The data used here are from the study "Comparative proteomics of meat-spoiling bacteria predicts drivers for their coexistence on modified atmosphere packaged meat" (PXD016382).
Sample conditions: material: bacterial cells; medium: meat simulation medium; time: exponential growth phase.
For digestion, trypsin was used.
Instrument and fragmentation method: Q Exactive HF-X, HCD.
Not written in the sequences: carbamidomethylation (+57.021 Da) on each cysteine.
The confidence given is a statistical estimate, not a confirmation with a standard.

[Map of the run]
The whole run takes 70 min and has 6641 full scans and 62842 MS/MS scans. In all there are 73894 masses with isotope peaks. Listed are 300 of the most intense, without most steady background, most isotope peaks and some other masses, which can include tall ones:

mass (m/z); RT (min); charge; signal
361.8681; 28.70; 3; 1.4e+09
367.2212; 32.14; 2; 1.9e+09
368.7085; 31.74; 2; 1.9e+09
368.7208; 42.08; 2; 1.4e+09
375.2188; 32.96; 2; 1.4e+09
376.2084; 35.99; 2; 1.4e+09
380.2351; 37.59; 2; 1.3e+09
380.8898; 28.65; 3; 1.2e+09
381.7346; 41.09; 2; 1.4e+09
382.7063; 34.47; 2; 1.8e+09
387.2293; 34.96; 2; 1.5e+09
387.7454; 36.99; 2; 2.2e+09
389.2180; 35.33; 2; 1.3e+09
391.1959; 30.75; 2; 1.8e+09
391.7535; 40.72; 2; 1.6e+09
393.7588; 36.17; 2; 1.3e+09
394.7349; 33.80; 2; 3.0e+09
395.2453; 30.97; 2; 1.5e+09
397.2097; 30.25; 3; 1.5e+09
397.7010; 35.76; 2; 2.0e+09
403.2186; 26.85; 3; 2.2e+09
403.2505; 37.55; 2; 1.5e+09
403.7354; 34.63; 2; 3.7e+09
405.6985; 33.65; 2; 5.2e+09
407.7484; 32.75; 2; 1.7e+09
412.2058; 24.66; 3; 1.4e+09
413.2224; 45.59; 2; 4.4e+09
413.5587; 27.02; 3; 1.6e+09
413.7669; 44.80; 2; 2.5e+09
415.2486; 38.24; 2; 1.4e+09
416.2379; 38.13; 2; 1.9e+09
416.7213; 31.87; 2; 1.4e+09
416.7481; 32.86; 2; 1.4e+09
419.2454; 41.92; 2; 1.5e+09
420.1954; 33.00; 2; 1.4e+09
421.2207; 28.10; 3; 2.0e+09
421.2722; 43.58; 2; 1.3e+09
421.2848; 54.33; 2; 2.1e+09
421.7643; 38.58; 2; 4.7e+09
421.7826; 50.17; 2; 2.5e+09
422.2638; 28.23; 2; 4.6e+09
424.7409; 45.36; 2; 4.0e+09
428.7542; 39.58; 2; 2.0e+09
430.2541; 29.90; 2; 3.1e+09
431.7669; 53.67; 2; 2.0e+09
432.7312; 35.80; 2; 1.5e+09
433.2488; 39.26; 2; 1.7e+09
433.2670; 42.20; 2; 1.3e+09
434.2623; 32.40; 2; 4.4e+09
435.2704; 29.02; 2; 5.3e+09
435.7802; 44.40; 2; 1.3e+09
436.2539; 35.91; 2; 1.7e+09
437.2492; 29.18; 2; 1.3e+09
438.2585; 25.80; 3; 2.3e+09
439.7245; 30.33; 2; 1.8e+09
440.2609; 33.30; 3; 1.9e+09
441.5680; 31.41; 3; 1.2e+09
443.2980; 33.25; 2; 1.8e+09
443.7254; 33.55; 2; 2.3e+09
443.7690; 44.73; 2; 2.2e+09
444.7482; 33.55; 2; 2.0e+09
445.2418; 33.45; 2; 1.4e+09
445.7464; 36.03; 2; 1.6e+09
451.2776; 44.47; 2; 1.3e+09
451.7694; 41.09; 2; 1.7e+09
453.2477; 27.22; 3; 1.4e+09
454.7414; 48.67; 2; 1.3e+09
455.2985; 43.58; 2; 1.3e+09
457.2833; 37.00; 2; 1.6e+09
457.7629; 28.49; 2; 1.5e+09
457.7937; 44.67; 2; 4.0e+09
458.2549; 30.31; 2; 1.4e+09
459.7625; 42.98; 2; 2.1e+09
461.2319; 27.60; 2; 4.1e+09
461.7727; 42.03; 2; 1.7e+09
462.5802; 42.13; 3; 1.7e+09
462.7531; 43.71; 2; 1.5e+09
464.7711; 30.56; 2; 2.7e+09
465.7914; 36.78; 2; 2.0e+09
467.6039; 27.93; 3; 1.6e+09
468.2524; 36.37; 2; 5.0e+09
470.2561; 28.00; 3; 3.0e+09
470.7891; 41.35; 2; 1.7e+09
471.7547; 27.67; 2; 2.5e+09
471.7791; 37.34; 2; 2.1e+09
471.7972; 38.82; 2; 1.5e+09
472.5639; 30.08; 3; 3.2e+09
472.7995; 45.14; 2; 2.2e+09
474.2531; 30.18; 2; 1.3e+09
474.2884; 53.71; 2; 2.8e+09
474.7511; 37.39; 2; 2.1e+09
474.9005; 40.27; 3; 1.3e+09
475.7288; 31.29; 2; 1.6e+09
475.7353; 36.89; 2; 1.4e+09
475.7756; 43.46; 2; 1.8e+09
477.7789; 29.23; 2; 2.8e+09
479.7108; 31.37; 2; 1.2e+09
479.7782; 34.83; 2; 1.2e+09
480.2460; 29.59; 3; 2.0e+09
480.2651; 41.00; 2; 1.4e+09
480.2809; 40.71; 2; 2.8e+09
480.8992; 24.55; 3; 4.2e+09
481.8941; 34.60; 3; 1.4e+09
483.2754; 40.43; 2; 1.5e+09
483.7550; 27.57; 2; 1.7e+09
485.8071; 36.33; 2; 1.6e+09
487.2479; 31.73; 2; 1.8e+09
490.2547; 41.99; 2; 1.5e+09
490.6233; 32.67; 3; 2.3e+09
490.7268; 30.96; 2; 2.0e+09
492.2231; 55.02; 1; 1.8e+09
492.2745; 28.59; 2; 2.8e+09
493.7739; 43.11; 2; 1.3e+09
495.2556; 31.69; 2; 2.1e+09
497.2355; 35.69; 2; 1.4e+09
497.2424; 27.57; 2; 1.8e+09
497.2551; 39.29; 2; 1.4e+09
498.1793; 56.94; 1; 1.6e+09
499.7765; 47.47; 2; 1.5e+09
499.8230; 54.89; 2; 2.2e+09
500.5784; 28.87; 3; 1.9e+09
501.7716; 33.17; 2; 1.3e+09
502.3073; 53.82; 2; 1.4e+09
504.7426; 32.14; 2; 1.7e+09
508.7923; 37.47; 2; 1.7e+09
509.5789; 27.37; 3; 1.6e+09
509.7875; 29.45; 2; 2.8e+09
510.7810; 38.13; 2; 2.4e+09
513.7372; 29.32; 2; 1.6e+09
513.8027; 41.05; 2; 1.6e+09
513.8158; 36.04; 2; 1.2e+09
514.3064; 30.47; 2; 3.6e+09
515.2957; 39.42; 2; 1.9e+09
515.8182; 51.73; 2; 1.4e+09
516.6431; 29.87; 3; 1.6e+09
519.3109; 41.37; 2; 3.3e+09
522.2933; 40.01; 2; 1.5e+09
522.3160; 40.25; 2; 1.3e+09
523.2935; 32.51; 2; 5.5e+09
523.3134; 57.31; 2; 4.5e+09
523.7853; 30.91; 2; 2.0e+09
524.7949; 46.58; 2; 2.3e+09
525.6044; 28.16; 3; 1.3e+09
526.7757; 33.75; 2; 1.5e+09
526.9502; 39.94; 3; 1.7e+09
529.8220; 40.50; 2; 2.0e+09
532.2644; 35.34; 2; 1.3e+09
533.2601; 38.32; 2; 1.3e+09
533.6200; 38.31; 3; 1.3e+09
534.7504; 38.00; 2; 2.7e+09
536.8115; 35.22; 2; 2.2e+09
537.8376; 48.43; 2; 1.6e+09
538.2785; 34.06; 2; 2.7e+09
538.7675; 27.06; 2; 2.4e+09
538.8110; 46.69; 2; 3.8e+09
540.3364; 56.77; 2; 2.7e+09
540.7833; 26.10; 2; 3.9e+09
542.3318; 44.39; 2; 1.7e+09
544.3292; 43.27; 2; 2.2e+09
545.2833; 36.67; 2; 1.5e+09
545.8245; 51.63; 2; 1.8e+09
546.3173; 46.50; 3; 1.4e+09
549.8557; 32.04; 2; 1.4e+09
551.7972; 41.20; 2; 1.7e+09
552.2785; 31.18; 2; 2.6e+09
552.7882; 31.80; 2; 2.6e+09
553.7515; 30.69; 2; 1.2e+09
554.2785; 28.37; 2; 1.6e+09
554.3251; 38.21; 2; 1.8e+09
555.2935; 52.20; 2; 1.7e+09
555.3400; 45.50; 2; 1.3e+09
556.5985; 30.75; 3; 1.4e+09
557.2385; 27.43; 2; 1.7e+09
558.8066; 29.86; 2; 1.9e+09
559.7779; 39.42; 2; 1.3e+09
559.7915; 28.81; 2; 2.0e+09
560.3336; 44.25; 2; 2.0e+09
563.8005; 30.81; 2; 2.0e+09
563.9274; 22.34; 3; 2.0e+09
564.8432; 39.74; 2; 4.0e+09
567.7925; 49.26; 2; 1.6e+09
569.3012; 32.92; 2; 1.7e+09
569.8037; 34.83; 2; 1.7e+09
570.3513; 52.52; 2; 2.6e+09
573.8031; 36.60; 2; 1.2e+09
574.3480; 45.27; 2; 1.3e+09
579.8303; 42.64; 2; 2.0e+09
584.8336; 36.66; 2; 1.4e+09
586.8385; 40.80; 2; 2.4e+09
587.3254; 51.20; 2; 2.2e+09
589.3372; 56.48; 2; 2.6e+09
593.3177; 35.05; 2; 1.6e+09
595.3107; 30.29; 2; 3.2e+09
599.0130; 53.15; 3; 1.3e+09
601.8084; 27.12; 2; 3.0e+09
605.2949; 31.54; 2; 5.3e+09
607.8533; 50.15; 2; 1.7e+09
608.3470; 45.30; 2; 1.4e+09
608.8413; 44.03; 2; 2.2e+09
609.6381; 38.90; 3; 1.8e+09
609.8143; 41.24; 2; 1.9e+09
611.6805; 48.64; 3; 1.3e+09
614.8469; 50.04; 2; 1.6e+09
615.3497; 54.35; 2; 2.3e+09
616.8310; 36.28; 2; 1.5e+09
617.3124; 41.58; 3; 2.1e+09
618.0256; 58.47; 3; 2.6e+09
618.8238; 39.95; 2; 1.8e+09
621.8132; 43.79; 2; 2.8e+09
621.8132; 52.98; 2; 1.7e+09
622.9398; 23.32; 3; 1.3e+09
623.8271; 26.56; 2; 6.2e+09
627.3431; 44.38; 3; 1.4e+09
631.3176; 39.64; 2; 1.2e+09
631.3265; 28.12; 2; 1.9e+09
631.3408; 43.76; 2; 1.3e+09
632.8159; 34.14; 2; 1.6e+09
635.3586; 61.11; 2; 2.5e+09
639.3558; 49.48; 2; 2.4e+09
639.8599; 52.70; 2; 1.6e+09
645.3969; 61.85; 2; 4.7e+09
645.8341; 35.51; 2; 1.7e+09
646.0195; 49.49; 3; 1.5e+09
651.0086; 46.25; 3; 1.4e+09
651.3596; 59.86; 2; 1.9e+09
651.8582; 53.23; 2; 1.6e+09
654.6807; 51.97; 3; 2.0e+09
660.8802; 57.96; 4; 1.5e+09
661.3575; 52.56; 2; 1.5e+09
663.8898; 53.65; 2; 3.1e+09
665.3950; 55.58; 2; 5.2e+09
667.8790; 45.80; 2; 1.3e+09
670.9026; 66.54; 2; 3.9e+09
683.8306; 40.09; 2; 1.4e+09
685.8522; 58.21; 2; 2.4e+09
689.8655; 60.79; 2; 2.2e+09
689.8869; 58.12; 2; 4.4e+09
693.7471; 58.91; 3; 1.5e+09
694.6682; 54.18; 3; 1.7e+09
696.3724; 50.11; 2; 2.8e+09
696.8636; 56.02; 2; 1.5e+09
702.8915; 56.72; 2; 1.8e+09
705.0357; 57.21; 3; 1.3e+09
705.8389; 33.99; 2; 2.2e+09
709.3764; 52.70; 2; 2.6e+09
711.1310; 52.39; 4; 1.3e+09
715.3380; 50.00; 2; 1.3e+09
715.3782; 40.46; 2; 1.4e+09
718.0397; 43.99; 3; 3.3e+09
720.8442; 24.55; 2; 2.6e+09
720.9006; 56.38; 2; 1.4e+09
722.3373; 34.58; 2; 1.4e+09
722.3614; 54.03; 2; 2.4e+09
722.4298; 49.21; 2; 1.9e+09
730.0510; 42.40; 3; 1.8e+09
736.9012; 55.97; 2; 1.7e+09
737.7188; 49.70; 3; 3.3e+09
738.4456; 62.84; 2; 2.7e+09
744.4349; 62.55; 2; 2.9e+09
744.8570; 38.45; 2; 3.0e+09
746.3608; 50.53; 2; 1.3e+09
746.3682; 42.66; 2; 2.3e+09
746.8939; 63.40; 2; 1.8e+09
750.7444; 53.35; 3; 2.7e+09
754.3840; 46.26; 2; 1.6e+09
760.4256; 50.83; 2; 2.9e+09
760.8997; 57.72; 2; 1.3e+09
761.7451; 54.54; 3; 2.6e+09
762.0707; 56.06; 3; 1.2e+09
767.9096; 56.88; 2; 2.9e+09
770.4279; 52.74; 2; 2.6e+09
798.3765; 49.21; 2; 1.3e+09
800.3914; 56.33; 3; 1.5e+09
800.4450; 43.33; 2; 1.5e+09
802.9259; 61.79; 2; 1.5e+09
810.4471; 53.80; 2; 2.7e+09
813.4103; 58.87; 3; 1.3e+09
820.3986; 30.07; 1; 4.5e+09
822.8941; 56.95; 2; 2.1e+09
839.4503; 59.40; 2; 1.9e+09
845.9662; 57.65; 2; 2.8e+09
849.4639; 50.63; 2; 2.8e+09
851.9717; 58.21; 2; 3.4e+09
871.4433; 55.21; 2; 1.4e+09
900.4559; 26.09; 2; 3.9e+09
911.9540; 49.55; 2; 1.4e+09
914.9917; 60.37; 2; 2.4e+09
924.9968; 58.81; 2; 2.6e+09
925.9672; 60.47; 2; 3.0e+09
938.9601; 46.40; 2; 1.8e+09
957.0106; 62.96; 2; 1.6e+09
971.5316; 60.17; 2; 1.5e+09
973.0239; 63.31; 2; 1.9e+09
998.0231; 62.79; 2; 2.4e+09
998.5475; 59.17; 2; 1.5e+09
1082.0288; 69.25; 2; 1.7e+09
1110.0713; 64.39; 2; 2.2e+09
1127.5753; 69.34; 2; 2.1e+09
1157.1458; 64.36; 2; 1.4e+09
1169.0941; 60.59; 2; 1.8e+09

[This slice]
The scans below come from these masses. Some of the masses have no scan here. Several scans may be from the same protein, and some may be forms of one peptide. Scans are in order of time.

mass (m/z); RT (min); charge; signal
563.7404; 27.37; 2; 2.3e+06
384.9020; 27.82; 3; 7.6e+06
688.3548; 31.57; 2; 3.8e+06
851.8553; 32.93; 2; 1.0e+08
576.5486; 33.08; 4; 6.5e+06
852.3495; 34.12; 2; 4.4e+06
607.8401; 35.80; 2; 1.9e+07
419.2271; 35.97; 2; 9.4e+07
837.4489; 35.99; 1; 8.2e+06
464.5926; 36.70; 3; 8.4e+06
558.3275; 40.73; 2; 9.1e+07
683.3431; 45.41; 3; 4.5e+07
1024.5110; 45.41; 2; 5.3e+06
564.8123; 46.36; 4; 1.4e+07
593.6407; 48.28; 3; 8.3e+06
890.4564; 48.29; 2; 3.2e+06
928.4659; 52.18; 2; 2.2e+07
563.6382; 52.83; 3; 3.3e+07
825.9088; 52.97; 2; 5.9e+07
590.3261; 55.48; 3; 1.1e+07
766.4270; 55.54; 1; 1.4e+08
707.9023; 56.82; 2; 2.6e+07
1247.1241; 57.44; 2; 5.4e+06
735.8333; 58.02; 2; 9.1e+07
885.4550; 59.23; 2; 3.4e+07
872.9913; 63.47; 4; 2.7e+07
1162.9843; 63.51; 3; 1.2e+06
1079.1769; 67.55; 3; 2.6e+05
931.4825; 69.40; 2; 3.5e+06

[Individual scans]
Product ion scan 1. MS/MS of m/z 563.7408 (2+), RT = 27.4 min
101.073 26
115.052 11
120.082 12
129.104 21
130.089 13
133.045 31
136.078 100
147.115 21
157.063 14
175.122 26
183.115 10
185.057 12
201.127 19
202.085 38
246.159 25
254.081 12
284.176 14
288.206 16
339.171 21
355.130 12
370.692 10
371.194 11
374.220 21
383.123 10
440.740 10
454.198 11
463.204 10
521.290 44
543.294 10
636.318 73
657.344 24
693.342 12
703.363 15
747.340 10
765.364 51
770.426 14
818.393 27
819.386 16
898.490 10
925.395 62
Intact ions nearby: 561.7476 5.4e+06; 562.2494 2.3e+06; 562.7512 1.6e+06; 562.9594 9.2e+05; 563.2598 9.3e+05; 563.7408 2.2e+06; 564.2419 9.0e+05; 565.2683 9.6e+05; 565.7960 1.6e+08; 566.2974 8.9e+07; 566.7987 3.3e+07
Assigned peaks: [(175.122, "y1"), (246.159, "y2"), (374.220, "y3"), (521.290, "y4"), (636.318, "y5"), (765.364, "y6"), (925.395, "y7"), (463.204, "y7^2"), (202.085, "b2"), (454.198, "y7-H2O^2"), (185.057, "b2-NH3"), (101.073, "imm. Q"), (120.082, "imm. F"), (133.045, "imm. C(cam)")]
Candidates:
1) SNCEDFQAR (prob. 99%)

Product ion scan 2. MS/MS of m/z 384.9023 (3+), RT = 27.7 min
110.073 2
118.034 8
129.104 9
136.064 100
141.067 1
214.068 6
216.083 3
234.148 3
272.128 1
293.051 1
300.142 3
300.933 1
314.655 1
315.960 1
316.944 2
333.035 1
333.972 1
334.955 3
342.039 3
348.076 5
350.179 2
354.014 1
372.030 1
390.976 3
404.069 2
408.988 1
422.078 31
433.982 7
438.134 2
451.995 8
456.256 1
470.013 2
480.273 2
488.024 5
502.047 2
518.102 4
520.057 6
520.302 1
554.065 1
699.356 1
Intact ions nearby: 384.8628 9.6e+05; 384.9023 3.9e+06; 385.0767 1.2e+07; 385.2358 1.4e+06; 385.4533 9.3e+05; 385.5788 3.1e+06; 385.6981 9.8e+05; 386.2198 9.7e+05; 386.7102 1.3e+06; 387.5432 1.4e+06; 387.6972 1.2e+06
Assigned peaks: [(234.148, "y2"), (350.179, "y6^2"), (456.256, "y8^2"), (520.302, "y9^2"), (110.073, "imm. H")]
Candidates:
1) LKVIHVNDSK (prob. 90%)

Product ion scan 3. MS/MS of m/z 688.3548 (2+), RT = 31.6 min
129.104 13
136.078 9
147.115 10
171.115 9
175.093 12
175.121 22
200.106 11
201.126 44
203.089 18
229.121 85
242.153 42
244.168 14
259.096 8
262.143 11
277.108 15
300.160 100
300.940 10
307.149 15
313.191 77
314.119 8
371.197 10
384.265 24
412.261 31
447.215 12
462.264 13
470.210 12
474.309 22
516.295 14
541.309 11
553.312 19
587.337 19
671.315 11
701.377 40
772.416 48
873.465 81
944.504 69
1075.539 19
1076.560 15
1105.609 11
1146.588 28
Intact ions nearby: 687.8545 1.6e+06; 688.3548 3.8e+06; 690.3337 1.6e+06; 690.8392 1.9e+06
Assigned peaks: none made
Candidates: no peptide assigned

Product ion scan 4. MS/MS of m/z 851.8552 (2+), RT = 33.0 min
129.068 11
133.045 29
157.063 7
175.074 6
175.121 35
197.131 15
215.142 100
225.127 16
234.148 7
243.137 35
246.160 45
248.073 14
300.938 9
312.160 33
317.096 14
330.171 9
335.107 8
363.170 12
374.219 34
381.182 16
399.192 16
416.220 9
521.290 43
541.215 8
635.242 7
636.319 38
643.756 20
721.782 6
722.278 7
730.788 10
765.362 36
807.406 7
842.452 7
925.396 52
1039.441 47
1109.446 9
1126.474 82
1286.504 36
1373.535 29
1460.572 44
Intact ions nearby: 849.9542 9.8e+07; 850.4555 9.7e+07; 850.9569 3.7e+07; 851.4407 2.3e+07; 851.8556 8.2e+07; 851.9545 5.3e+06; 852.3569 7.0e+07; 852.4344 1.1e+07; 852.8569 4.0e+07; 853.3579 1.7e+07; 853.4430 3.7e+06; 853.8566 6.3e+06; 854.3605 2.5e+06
Relative to scan 1, this peptide measures about 576.23 Da heavier. Recurring here: that scan's y1, y2, y3, y4, y5, y6 and y7.
Assigned peaks: [(175.121, "y1"), (246.160, "y2"), (374.219, "y3"), (521.290, "y4"), (636.319, "y5"), (765.362, "y6"), (925.396, "y7"), (1039.441, "y8"), (1126.474, "y9"), (1286.504, "y10"), (643.756, "y10^2"), (1373.535, "y11"), (1460.572, "y12"), (730.788, "y12^2"), (243.137, "b2"), (330.171, "b3"), (1109.446, "y9-NH3"), (635.242, "y10-NH3^2"), (721.782, "y12-H2O^2"), (722.278, "y12-NH3^2"), (225.127, "b2-H2O"), (312.160, "b3-H2O"), (399.192, "b4-H2O"), (215.142, "a2"), (157.063, "int(SS-H2O)"), (175.074, "int(SS)"), (248.073, "int(SC)"), (317.096, "int(SSC-H2O)"), (335.107, "int(SSC)"), (133.045, "imm. C(cam)")]
Candidates:
1) EISSCSNCEDFQAR (prob. 99%)

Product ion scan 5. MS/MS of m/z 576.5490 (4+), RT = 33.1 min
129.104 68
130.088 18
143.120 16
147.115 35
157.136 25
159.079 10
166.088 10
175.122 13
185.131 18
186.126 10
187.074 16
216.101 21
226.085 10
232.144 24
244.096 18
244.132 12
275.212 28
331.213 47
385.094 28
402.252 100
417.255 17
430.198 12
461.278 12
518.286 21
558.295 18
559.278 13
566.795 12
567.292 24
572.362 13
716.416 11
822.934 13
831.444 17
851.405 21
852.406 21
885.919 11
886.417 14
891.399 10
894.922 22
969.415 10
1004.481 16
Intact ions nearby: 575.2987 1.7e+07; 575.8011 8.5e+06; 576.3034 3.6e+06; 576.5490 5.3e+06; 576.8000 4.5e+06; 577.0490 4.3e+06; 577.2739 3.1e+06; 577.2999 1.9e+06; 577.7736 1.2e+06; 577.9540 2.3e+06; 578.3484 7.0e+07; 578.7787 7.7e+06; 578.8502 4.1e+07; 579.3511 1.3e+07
Assigned peaks: [(175.122, "y1"), (232.144, "y2"), (331.213, "y3"), (402.252, "y4"), (572.362, "y6"), (716.416, "y8"), (831.444, "y9"), (822.934, "y16^2"), (244.096, "b2"), (894.922, "b17^2"), (226.085, "b2-H2O"), (885.919, "b17-H2O^2"), (886.417, "b17-NH3^2"), (216.101, "a2")]
Candidates:
1) NEETGKPEHVHTLN[Deamidated]GSGLAVGR (prob. 90%)

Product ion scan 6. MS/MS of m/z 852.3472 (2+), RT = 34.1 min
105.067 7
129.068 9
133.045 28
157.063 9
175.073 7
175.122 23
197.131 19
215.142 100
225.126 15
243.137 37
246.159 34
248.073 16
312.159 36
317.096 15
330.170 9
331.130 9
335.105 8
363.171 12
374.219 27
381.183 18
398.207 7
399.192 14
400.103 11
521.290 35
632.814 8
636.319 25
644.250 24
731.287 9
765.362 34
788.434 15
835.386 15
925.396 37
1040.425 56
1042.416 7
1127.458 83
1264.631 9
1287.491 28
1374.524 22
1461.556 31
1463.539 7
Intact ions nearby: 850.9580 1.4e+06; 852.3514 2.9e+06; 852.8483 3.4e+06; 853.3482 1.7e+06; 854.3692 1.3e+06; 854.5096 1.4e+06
Compared with scan 4, the neutral mass is about 0.98 Da heavier. Shared peaks include scan 4's b3, y1, y2, y3, y4, y5, y6 and y7. Moved by the same mass, divided by the ion's charge: that scan's y8 to 1040.425, y9 to 1127.458, y10 to 1287.491, y10^2 to 644.250, y11 to 1374.524.
Assigned peaks: [(175.122, "y1"), (246.159, "y2"), (374.219, "y3"), (521.290, "y4"), (636.319, "y5"), (765.362, "y6"), (925.396, "y7"), (1040.425, "y8"), (1127.458, "y9"), (1287.491, "y10"), (644.250, "y10^2"), (1374.524, "y11"), (1461.556, "y12"), (731.287, "y12^2"), (243.137, "b2"), (330.170, "b3"), (225.126, "b2-H2O"), (312.159, "b3-H2O"), (399.192, "b4-H2O"), (215.142, "a2"), (157.063, "int(SS-H2O)"), (175.073, "int(SS)"), (248.073, "int(SC)"), (317.096, "int(SSC-H2O)"), (335.105, "int(SSC)"), (133.045, "imm. C(cam)")]
Candidates:
1) EISSCSN[Deamidated]CEDFQAR (prob. 99%)

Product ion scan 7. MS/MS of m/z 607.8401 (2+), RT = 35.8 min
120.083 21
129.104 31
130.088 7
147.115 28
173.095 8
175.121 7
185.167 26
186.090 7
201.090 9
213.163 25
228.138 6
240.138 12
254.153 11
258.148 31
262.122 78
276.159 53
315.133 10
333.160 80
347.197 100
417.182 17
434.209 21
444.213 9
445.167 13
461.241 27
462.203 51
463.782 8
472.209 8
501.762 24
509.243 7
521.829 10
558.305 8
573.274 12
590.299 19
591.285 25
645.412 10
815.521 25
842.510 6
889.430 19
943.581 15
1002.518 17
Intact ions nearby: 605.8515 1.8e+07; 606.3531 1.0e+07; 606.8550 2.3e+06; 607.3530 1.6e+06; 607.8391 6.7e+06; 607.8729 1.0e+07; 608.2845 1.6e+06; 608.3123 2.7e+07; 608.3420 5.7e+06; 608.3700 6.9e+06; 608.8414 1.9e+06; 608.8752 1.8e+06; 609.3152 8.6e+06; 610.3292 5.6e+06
Assigned peaks: [(147.115, "y1"), (509.243, "y5"), (889.430, "y9"), (1002.518, "y10"), (501.762, "y10^2"), (558.305, "y11^2"), (213.163, "b2"), (129.104, "y1-H2O"), (130.088, "y1-NH3"), (590.299, "y6-H2O"), (591.285, "y6-NH3"), (185.167, "a2"), (240.138, "int(IGS-H2O)"), (258.148, "int(IGS)")]
Candidates:
1) VLIGSHVSMSGK (prob. 75%)
2) VLLGSHVSMSGK (prob. 10%)
Mass alone cannot separate the I and L versions.

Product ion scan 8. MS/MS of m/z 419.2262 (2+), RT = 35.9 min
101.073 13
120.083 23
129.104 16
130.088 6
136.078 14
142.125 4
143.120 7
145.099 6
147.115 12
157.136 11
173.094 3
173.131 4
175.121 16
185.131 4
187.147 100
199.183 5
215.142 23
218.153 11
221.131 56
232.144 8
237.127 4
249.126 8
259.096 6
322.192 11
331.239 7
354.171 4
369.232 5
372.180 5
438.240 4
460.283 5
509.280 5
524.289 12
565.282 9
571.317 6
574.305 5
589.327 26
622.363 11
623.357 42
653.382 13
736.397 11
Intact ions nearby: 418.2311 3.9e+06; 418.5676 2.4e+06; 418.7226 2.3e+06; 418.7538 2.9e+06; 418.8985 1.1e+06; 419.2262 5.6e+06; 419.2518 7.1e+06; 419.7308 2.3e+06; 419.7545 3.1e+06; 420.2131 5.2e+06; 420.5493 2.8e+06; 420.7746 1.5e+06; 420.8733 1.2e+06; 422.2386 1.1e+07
Assigned peaks: [(147.115, "y1"), (218.153, "y2"), (331.239, "y3"), (460.283, "y4"), (589.327, "y5"), (736.397, "y6"), (249.126, "b2"), (129.104, "y1-H2O"), (130.088, "y1-NH3"), (571.317, "y5-H2O"), (221.131, "a2"), (354.171, "int(EEL-H2O)"), (372.180, "int(EEL)"), (120.083, "imm. F")]
Candidates:
1) TFEELAK (prob. 99%)

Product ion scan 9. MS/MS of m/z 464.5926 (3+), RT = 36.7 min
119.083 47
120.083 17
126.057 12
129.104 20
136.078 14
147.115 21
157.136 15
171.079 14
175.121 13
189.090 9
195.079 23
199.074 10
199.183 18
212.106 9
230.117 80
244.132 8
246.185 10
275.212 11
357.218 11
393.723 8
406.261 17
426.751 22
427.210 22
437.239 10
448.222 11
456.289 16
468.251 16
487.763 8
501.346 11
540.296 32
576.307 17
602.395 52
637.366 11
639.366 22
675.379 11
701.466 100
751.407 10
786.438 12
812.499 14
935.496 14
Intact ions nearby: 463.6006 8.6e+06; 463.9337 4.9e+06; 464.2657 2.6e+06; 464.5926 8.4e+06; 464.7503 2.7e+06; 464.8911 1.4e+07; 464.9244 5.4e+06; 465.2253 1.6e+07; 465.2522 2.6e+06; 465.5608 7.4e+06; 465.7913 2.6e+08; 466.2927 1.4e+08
Assigned peaks: [(147.115, "y1"), (275.212, "y2"), (576.307, "y5"), (675.379, "y6"), (935.496, "y8"), (468.251, "y8^2"), (129.104, "y1-H2O"), (199.183, "a2"), (136.078, "imm. Y")]
Candidates:
1) ILETPYVGEDKK (prob. 90%)

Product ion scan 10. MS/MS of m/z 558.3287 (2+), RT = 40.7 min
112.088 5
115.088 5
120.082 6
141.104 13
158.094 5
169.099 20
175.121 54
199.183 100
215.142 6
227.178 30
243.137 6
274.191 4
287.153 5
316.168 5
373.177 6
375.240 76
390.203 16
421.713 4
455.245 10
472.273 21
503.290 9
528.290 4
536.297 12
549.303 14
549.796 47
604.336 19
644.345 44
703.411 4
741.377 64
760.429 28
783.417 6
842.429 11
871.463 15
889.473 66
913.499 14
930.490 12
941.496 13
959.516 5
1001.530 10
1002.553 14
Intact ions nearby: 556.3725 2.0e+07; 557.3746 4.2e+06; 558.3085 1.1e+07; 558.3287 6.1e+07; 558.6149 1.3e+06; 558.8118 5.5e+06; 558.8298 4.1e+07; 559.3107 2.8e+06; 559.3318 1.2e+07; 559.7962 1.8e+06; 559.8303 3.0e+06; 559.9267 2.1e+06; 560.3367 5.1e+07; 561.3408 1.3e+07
Assigned peaks: [(390.203, "y3"), (503.290, "y4"), (604.336, "y5"), (703.411, "y6"), (760.429, "y7"), (889.473, "y8"), (1002.553, "y9"), (227.178, "b2"), (373.177, "y3-NH3"), (871.463, "y8-H2O"), (199.183, "a2"), (215.142, "int(TL)"), (243.137, "int(IE)")]
Candidates:
1) IIEGVTLNEK (prob. 99%)

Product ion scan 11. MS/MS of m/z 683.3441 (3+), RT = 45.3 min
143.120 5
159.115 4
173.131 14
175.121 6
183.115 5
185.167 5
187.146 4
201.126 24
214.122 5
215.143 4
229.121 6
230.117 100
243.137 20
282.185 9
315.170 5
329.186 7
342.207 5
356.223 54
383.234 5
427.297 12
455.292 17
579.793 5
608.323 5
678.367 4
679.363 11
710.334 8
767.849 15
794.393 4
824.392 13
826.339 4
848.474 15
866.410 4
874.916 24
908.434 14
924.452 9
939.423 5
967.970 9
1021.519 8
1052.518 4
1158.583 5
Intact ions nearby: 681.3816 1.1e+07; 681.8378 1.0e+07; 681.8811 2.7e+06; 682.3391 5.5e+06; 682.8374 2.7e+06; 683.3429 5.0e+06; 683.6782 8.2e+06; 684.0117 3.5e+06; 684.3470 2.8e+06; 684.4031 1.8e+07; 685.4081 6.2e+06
Assigned peaks: [(175.121, "y1"), (608.323, "y5"), (679.363, "y6"), (794.393, "y7"), (908.434, "y8"), (1021.519, "y9"), (1158.583, "y10"), (579.793, "y10^2"), (710.334, "y12^2"), (767.849, "y13^2"), (824.392, "y14^2"), (874.916, "y15^2"), (924.452, "y16^2"), (967.970, "y17^2"), (201.126, "b2"), (866.410, "y15-NH3^2"), (183.115, "b2-H2O"), (282.185, "b3-H2O"), (383.234, "b4-H2O"), (173.131, "a2"), (187.146, "int(TL-CO)"), (214.122, "int(NV)"), (215.143, "int(TL)"), (229.121, "int(LD)")]
Candidates:
1) LSVTLDTCHINDAGYNVR (prob. 99%)

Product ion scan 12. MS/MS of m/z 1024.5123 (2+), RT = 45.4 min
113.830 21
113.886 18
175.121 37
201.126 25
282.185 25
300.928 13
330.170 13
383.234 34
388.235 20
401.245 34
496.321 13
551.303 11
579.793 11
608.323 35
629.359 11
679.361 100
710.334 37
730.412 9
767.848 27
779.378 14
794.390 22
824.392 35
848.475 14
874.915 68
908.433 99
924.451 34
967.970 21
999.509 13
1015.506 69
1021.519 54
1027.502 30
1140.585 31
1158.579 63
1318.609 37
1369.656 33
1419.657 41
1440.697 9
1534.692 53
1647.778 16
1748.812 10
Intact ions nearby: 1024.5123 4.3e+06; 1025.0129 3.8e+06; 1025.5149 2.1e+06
The same neutral mass as scan 11, in a different charge state and at about the same time. Shared peaks include scan 11's y10, y10^2, y12^2, y13^2, y14^2, y15^2, y16^2 and y17^2.
Assigned peaks: [(175.121, "y1"), (388.235, "y3"), (551.303, "y4"), (608.323, "y5"), (679.361, "y6"), (794.390, "y7"), (908.433, "y8"), (1021.519, "y9"), (1158.579, "y10"), (579.793, "y10^2"), (1318.609, "y11"), (1419.657, "y12"), (710.334, "y12^2"), (1534.692, "y13"), (767.848, "y13^2"), (1647.778, "y14"), (824.392, "y14^2"), (1748.812, "y15"), (874.915, "y15^2"), (924.451, "y16^2"), (967.970, "y17^2"), (201.126, "b2"), (401.245, "b4"), (629.359, "b6"), (730.412, "b7"), (1027.502, "b9"), (1140.585, "b10"), (1369.656, "b12"), (1440.697, "b13"), (282.185, "b3-H2O"), (383.234, "b4-H2O"), (496.321, "b5-H2O"), (999.509, "a9"), (1015.506, "prec-H2O^2"), (330.170, "int(TLD)")]
Candidates:
1) LSVTLDTCHINDAGYNVR (prob. 99%)

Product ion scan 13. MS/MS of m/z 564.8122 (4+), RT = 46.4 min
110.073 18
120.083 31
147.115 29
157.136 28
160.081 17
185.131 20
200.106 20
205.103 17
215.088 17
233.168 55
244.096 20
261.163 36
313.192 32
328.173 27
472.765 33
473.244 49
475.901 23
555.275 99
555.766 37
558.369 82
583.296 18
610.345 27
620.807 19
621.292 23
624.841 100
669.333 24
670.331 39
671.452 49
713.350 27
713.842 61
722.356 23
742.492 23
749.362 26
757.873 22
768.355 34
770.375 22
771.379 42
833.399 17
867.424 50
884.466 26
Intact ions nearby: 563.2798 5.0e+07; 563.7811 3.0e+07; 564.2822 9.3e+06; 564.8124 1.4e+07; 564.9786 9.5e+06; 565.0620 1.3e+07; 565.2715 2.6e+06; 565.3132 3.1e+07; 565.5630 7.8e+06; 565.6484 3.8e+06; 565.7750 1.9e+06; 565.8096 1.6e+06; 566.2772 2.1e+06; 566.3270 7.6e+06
Assigned peaks: [(147.115, "y1"), (558.369, "y5"), (671.452, "y6"), (742.492, "y7"), (722.356, "b15^2"), (757.873, "b16^2"), (620.807, "b13-NH3^2"), (713.350, "b15-H2O^2"), (713.842, "b15-NH3^2"), (749.362, "b16-NH3^2"), (200.106, "int(AGA)"), (244.096, "int(GAD)"), (313.192, "int(IAQ)"), (110.073, "imm. H")]
Candidates:
1) QITMHPGAHVGAGADAAIAQIVK (prob. 60%)

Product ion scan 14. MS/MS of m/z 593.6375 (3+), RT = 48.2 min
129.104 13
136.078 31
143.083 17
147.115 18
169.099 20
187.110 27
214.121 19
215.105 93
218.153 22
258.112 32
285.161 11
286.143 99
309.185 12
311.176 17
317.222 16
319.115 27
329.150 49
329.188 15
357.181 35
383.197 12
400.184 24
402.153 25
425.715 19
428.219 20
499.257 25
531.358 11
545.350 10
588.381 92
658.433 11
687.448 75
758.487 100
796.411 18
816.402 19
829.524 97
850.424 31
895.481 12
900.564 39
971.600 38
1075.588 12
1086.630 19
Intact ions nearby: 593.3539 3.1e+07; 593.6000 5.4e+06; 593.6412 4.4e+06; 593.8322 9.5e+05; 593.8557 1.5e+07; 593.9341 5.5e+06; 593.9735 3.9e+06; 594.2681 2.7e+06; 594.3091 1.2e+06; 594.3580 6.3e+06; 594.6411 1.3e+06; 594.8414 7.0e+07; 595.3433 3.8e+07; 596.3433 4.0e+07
Assigned peaks: [(147.115, "y1"), (850.424, "y8"), (425.715, "y8^2"), (816.402, "b7"), (400.184, "b7-NH3^2")]
Candidates:
1) KAIEEMNIPAGEAFMK (prob. 60%)

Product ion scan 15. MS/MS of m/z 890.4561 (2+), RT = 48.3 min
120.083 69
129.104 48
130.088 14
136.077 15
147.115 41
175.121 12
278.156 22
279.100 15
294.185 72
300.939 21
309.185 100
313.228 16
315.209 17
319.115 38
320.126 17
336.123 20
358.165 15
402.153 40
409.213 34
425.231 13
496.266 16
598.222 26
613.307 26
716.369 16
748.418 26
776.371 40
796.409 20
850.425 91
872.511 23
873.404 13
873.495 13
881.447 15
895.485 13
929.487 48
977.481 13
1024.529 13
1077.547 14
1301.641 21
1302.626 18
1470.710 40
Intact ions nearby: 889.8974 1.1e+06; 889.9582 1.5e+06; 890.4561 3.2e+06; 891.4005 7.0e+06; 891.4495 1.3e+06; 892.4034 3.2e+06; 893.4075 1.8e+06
Assigned peaks: [(147.115, "y1"), (278.156, "y2"), (425.231, "y3"), (496.266, "y4"), (850.425, "y8"), (1077.547, "y10"), (313.228, "b3"), (929.487, "b8"), (129.104, "y1-H2O"), (130.088, "y1-NH3"), (881.447, "prec-NH3^2"), (120.083, "imm. F")]
Candidates:
1) KAIEEMNIPAGEAFMK as its M+1 isotope (prob. 90%)

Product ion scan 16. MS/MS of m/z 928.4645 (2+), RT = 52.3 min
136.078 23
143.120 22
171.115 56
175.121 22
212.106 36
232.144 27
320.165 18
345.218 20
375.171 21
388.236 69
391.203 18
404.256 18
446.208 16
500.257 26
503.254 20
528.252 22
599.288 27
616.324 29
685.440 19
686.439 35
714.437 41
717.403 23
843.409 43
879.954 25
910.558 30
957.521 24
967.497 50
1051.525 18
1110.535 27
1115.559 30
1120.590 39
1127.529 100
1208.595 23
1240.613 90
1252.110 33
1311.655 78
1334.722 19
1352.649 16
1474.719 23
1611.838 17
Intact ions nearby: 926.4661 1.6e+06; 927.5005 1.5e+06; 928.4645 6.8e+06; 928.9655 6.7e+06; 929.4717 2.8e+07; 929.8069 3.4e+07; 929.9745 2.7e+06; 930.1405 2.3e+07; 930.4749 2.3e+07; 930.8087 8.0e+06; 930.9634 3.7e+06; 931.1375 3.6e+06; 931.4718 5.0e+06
Assigned peaks: none made
Candidates: none found

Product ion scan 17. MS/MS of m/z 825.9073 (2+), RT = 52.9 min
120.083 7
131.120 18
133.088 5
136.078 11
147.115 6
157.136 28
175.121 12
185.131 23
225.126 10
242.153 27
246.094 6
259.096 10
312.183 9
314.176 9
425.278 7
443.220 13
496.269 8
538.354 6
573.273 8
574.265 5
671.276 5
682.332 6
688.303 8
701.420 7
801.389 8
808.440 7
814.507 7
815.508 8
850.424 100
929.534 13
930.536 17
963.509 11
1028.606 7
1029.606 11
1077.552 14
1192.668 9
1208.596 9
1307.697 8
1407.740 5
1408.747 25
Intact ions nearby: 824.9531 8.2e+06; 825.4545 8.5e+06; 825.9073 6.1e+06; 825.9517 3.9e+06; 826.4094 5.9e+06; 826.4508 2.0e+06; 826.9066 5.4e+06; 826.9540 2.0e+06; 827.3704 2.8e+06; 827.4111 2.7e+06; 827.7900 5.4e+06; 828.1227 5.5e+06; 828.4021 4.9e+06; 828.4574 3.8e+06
Assigned peaks: [(147.115, "y1"), (496.269, "y4"), (682.332, "y6"), (850.424, "y8"), (963.509, "y9"), (1077.552, "y10"), (1208.596, "y11"), (185.131, "b2"), (314.176, "b3"), (443.220, "b4"), (574.265, "b5"), (688.303, "b6"), (801.389, "b7"), (671.276, "b6-NH3"), (157.136, "a2"), (246.094, "int(MN)"), (259.096, "int(EE)"), (573.273, "int(PAGEAF)"), (120.083, "imm. F")]
Candidates:
1) AIEEMNIPAGEAFMK (prob. 99%)

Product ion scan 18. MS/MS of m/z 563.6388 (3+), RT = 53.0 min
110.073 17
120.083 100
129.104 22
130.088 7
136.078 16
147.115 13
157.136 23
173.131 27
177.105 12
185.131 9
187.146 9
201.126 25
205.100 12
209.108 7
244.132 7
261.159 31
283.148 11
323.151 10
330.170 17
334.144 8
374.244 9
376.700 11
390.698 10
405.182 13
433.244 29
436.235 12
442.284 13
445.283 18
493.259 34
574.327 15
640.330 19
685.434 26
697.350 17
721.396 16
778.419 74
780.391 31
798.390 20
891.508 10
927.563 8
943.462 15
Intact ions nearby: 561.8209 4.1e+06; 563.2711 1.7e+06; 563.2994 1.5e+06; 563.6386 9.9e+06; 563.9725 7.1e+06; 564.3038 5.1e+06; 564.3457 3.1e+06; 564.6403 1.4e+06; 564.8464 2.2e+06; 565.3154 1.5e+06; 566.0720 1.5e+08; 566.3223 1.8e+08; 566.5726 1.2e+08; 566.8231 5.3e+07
Assigned peaks: [(147.115, "y1"), (261.159, "y2"), (374.244, "y3"), (445.283, "y4"), (574.327, "y5"), (721.396, "y6"), (778.419, "y7"), (891.508, "y8"), (209.108, "b2"), (323.151, "b3"), (436.235, "b4"), (493.259, "b5"), (640.330, "b6"), (697.350, "b7"), (129.104, "y1-H2O"), (130.088, "y1-NH3"), (244.132, "y2-NH3"), (780.391, "b8-H2O"), (390.698, "b8-H2O^2"), (157.136, "int(AL-CO)"), (177.105, "int(GF-CO)"), (185.131, "int(AL)"), (205.100, "int(GF)"), (334.144, "int(GFE)"), (405.182, "int(GFEA)"), (110.073, "imm. H"), (120.083, "imm. F")]
Candidates:
1) HANIGFGTIGFEALNK (prob. 99%)

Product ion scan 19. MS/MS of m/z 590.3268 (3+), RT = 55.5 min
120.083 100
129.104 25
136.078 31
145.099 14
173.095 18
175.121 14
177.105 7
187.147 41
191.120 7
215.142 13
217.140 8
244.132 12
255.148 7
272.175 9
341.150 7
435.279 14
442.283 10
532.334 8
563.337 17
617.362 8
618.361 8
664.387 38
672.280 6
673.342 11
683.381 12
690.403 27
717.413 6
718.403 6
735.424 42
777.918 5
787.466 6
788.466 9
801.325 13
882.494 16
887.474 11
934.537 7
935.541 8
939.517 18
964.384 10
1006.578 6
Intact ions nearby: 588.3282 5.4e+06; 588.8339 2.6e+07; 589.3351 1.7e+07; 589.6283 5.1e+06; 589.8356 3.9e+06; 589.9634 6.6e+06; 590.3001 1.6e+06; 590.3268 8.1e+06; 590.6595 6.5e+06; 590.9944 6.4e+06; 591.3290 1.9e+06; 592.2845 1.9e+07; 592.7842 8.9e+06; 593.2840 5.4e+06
Assigned peaks: [(175.121, "y1"), (435.279, "y3"), (563.337, "y4"), (664.387, "y5"), (735.424, "y6"), (882.494, "y7"), (939.517, "y8"), (777.918, "y13^2"), (215.142, "b2"), (683.381, "b6"), (887.474, "b8"), (717.413, "y6-H2O"), (718.403, "y6-NH3"), (187.147, "a2"), (145.099, "int(AT-CO)"), (173.095, "int(AT)"), (341.150, "int(PEN)"), (120.083, "imm. F")]
Candidates:
1) TIKPENFGFATQFLR (prob. 99%)

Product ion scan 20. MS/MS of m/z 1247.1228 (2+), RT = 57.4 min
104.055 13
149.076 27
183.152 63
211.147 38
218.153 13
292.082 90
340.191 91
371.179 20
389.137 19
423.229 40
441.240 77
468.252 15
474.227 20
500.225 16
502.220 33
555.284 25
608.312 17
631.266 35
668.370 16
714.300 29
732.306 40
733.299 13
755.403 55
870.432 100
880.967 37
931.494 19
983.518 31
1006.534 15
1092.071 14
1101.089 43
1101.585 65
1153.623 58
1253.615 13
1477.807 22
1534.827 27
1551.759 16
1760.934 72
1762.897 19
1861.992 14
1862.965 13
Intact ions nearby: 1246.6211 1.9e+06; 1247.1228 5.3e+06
Assigned peaks: none made
Candidates: not identified

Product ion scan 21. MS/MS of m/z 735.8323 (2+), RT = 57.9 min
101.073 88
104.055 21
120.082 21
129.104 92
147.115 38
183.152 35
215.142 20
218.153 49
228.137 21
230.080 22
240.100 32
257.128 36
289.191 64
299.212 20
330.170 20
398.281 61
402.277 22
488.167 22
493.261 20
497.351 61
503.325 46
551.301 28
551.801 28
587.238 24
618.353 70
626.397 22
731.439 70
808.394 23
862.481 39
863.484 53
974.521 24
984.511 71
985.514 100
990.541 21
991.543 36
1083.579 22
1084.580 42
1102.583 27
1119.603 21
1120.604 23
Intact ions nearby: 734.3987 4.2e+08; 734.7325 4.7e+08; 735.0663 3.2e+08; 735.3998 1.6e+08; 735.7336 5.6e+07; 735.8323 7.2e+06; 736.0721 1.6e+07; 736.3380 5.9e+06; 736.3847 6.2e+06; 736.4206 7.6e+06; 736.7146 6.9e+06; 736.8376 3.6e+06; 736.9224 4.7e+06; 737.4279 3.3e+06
Assigned peaks: [(808.394, "y6"), (120.082, "imm. F")]
Candidates:
1) EDFDGVLEEFDR (prob. 60%)

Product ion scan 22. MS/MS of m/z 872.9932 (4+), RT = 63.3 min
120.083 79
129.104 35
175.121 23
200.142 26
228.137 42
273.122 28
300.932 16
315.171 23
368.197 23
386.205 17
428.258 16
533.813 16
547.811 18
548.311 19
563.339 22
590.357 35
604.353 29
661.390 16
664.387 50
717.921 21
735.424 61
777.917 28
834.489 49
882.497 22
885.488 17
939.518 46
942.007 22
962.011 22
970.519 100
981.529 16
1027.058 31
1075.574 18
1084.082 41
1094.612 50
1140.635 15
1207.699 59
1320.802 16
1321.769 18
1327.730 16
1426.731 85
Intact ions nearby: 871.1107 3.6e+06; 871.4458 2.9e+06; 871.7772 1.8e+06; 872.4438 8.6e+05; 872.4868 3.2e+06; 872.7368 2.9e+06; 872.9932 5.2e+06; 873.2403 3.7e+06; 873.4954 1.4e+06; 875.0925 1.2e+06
Assigned peaks: [(175.121, "y1"), (563.339, "y4"), (664.387, "y5"), (735.424, "y6"), (882.497, "y7"), (939.518, "y8"), (1426.731, "y12"), (777.917, "y13^2"), (942.007, "y16^2"), (970.519, "y17^2"), (1027.058, "y18^2"), (1084.082, "y19^2"), (1140.635, "y20^2"), (315.171, "b3"), (428.258, "b4"), (834.489, "b8"), (1094.612, "b10"), (547.811, "b10^2"), (1207.699, "b11"), (604.353, "b11^2"), (717.921, "b13^2"), (962.011, "y17-NH3^2"), (1075.574, "y19-NH3^2"), (200.142, "int(NI-CO)"), (228.137, "int(NI)"), (273.122, "int(GNT)"), (386.205, "int(LGNT)"), (120.083, "imm. F"), (548.311, "b10^2 13C")]
Candidates:
1) LSNIVVHAPYIINLGNTIKPENFGFATQFLR as its M+2 isotope (prob. 99%)

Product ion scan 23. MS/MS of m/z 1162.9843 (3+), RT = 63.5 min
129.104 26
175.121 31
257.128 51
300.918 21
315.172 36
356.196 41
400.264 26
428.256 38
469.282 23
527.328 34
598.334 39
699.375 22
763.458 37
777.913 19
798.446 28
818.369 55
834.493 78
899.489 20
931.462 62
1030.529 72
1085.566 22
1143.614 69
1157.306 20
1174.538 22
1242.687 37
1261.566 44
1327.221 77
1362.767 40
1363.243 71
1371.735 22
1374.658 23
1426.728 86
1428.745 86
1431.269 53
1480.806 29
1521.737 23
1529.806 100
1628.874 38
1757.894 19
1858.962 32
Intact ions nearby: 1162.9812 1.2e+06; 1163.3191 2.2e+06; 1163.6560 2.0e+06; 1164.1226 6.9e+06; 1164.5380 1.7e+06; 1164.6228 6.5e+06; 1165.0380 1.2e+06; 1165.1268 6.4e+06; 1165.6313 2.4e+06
Assigned peaks: [(175.121, "y1"), (1426.728, "y12"), (777.913, "y13^2"), (1327.221, "y23^2"), (1362.767, "y24^2"), (1431.269, "y25^2"), (1480.806, "y26^2"), (315.172, "b3"), (428.256, "b4"), (527.328, "b5"), (763.458, "b7"), (834.493, "b8"), (1157.306, "prec-NH3^3")]
Candidates:
1) LSNIVVHAPYIINLGNTIKPENFGFATQFLR (prob. 90%)

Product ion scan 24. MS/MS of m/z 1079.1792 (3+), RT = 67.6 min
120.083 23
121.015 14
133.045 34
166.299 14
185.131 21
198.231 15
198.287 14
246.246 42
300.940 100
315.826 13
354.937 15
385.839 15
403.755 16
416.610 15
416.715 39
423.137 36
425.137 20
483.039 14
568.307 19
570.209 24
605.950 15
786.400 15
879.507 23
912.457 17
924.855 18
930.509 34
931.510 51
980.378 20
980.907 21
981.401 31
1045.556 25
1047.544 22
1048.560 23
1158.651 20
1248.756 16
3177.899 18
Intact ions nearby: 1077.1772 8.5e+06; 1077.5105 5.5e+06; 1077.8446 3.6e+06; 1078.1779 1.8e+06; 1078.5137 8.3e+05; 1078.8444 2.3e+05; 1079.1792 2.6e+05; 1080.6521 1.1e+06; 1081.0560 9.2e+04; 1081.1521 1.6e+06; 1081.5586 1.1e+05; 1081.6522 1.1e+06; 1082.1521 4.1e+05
Assigned peaks: none made
Candidates: no peptide assigned

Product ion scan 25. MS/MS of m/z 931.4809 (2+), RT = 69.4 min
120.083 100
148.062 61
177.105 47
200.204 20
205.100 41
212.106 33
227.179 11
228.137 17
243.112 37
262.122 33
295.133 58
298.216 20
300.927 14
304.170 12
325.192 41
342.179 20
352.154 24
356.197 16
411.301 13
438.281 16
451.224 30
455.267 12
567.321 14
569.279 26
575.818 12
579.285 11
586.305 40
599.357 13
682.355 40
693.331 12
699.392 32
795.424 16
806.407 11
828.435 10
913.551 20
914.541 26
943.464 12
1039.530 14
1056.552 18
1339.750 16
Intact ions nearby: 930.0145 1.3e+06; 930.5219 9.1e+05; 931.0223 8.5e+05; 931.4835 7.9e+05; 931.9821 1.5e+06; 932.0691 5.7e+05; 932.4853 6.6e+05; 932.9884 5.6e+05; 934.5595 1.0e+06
Assigned peaks: [(148.062, "y1"), (295.133, "y2"), (352.154, "y3"), (451.224, "y4"), (579.285, "y5"), (693.331, "y6"), (262.122, "b2"), (586.305, "b5"), (699.392, "b6"), (828.435, "b7"), (943.464, "b8"), (1056.552, "b9"), (569.279, "b5-NH3"), (1039.530, "b9-NH3"), (177.105, "int(GF-CO)"), (205.100, "int(GF)"), (212.106, "int(NP)"), (227.179, "int(LI)"), (228.137, "int(NL)"), (243.112, "int(NQ)"), (304.170, "int(VGF)"), (325.192, "int(PNL)"), (342.179, "int(NQV)"), (356.197, "int(LNQ)"), (455.267, "int(LNQV)"), (567.321, "int(PNLIE)"), (120.083, "imm. F")]
Candidates:
1) FNPNLIEDILNQVGFE (prob. 99%)

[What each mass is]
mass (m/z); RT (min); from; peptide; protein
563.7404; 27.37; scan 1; SNCEDFQAR; serS
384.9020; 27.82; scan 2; LKVIHVNDSK; nfo
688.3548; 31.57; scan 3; unknown; -
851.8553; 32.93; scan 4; EISSCSNCEDFQAR; serS
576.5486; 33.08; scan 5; NEETGKPEHVHTLN[Deamidated]GSGLAVGR; serS
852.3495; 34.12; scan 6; EISSCSN[Deamidated]CEDFQAR; serS
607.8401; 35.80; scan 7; VLIGSHVSMSGK (I or L uncertain); nfo
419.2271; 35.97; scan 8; TFEELAK; nfo
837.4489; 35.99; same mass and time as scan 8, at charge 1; TFEELAK; nfo
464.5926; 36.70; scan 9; ILETPYVGEDKK; nfo
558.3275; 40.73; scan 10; IIEGVTLNEK; nfo
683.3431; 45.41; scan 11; LSVTLDTCHINDAGYNVR; nfo
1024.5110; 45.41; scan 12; LSVTLDTCHINDAGYNVR; nfo
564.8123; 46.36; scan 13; QITMHPGAHVGAGADAAIAQIVK (uncertain); nfo, if the peptide is right
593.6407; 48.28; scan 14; KAIEEMNIPAGEAFMK (uncertain); nfo, if the peptide is right
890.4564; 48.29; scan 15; KAIEEMNIPAGEAFMK as its M+1 isotope; nfo
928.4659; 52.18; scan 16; unknown; -
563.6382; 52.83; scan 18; HANIGFGTIGFEALNK; nfo
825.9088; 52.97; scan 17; AIEEMNIPAGEAFMK; nfo
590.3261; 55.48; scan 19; TIKPENFGFATQFLR; nfo
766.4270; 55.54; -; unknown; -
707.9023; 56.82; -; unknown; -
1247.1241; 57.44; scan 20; unknown; -
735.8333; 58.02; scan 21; EDFDGVLEEFDR (uncertain); nfo, if the peptide is right
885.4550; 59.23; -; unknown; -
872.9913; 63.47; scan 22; LSNIVVHAPYIINLGNTIKPENFGFATQFLR as its M+2 isotope; nfo
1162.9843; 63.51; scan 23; LSNIVVHAPYIINLGNTIKPENFGFATQFLR; nfo
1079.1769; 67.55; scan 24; unknown; -
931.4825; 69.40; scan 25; FNPNLIEDILNQVGFE; nfo

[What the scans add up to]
- Scans 1, 4, 5 and 6: 3 peptides of Serine--tRNA ligase (serS, A0AAW9K892). These scans cover residues 349-362 and 370-391 of its 427 residues.
- Scans 2, 7, 8, 9, 10, 11, 12, 15, 17, 18, 19, 22, 23 and 25: 12 peptides of Probable endonuclease 4 (nfo, A0AAW9K0E1). These scans cover residues 2-13, 44-59, 63-93, 157-191, 210-219, 229-244, 257-268 and 286-301 of its 301 residues. Scans 13, 14 and 21 may belong here too.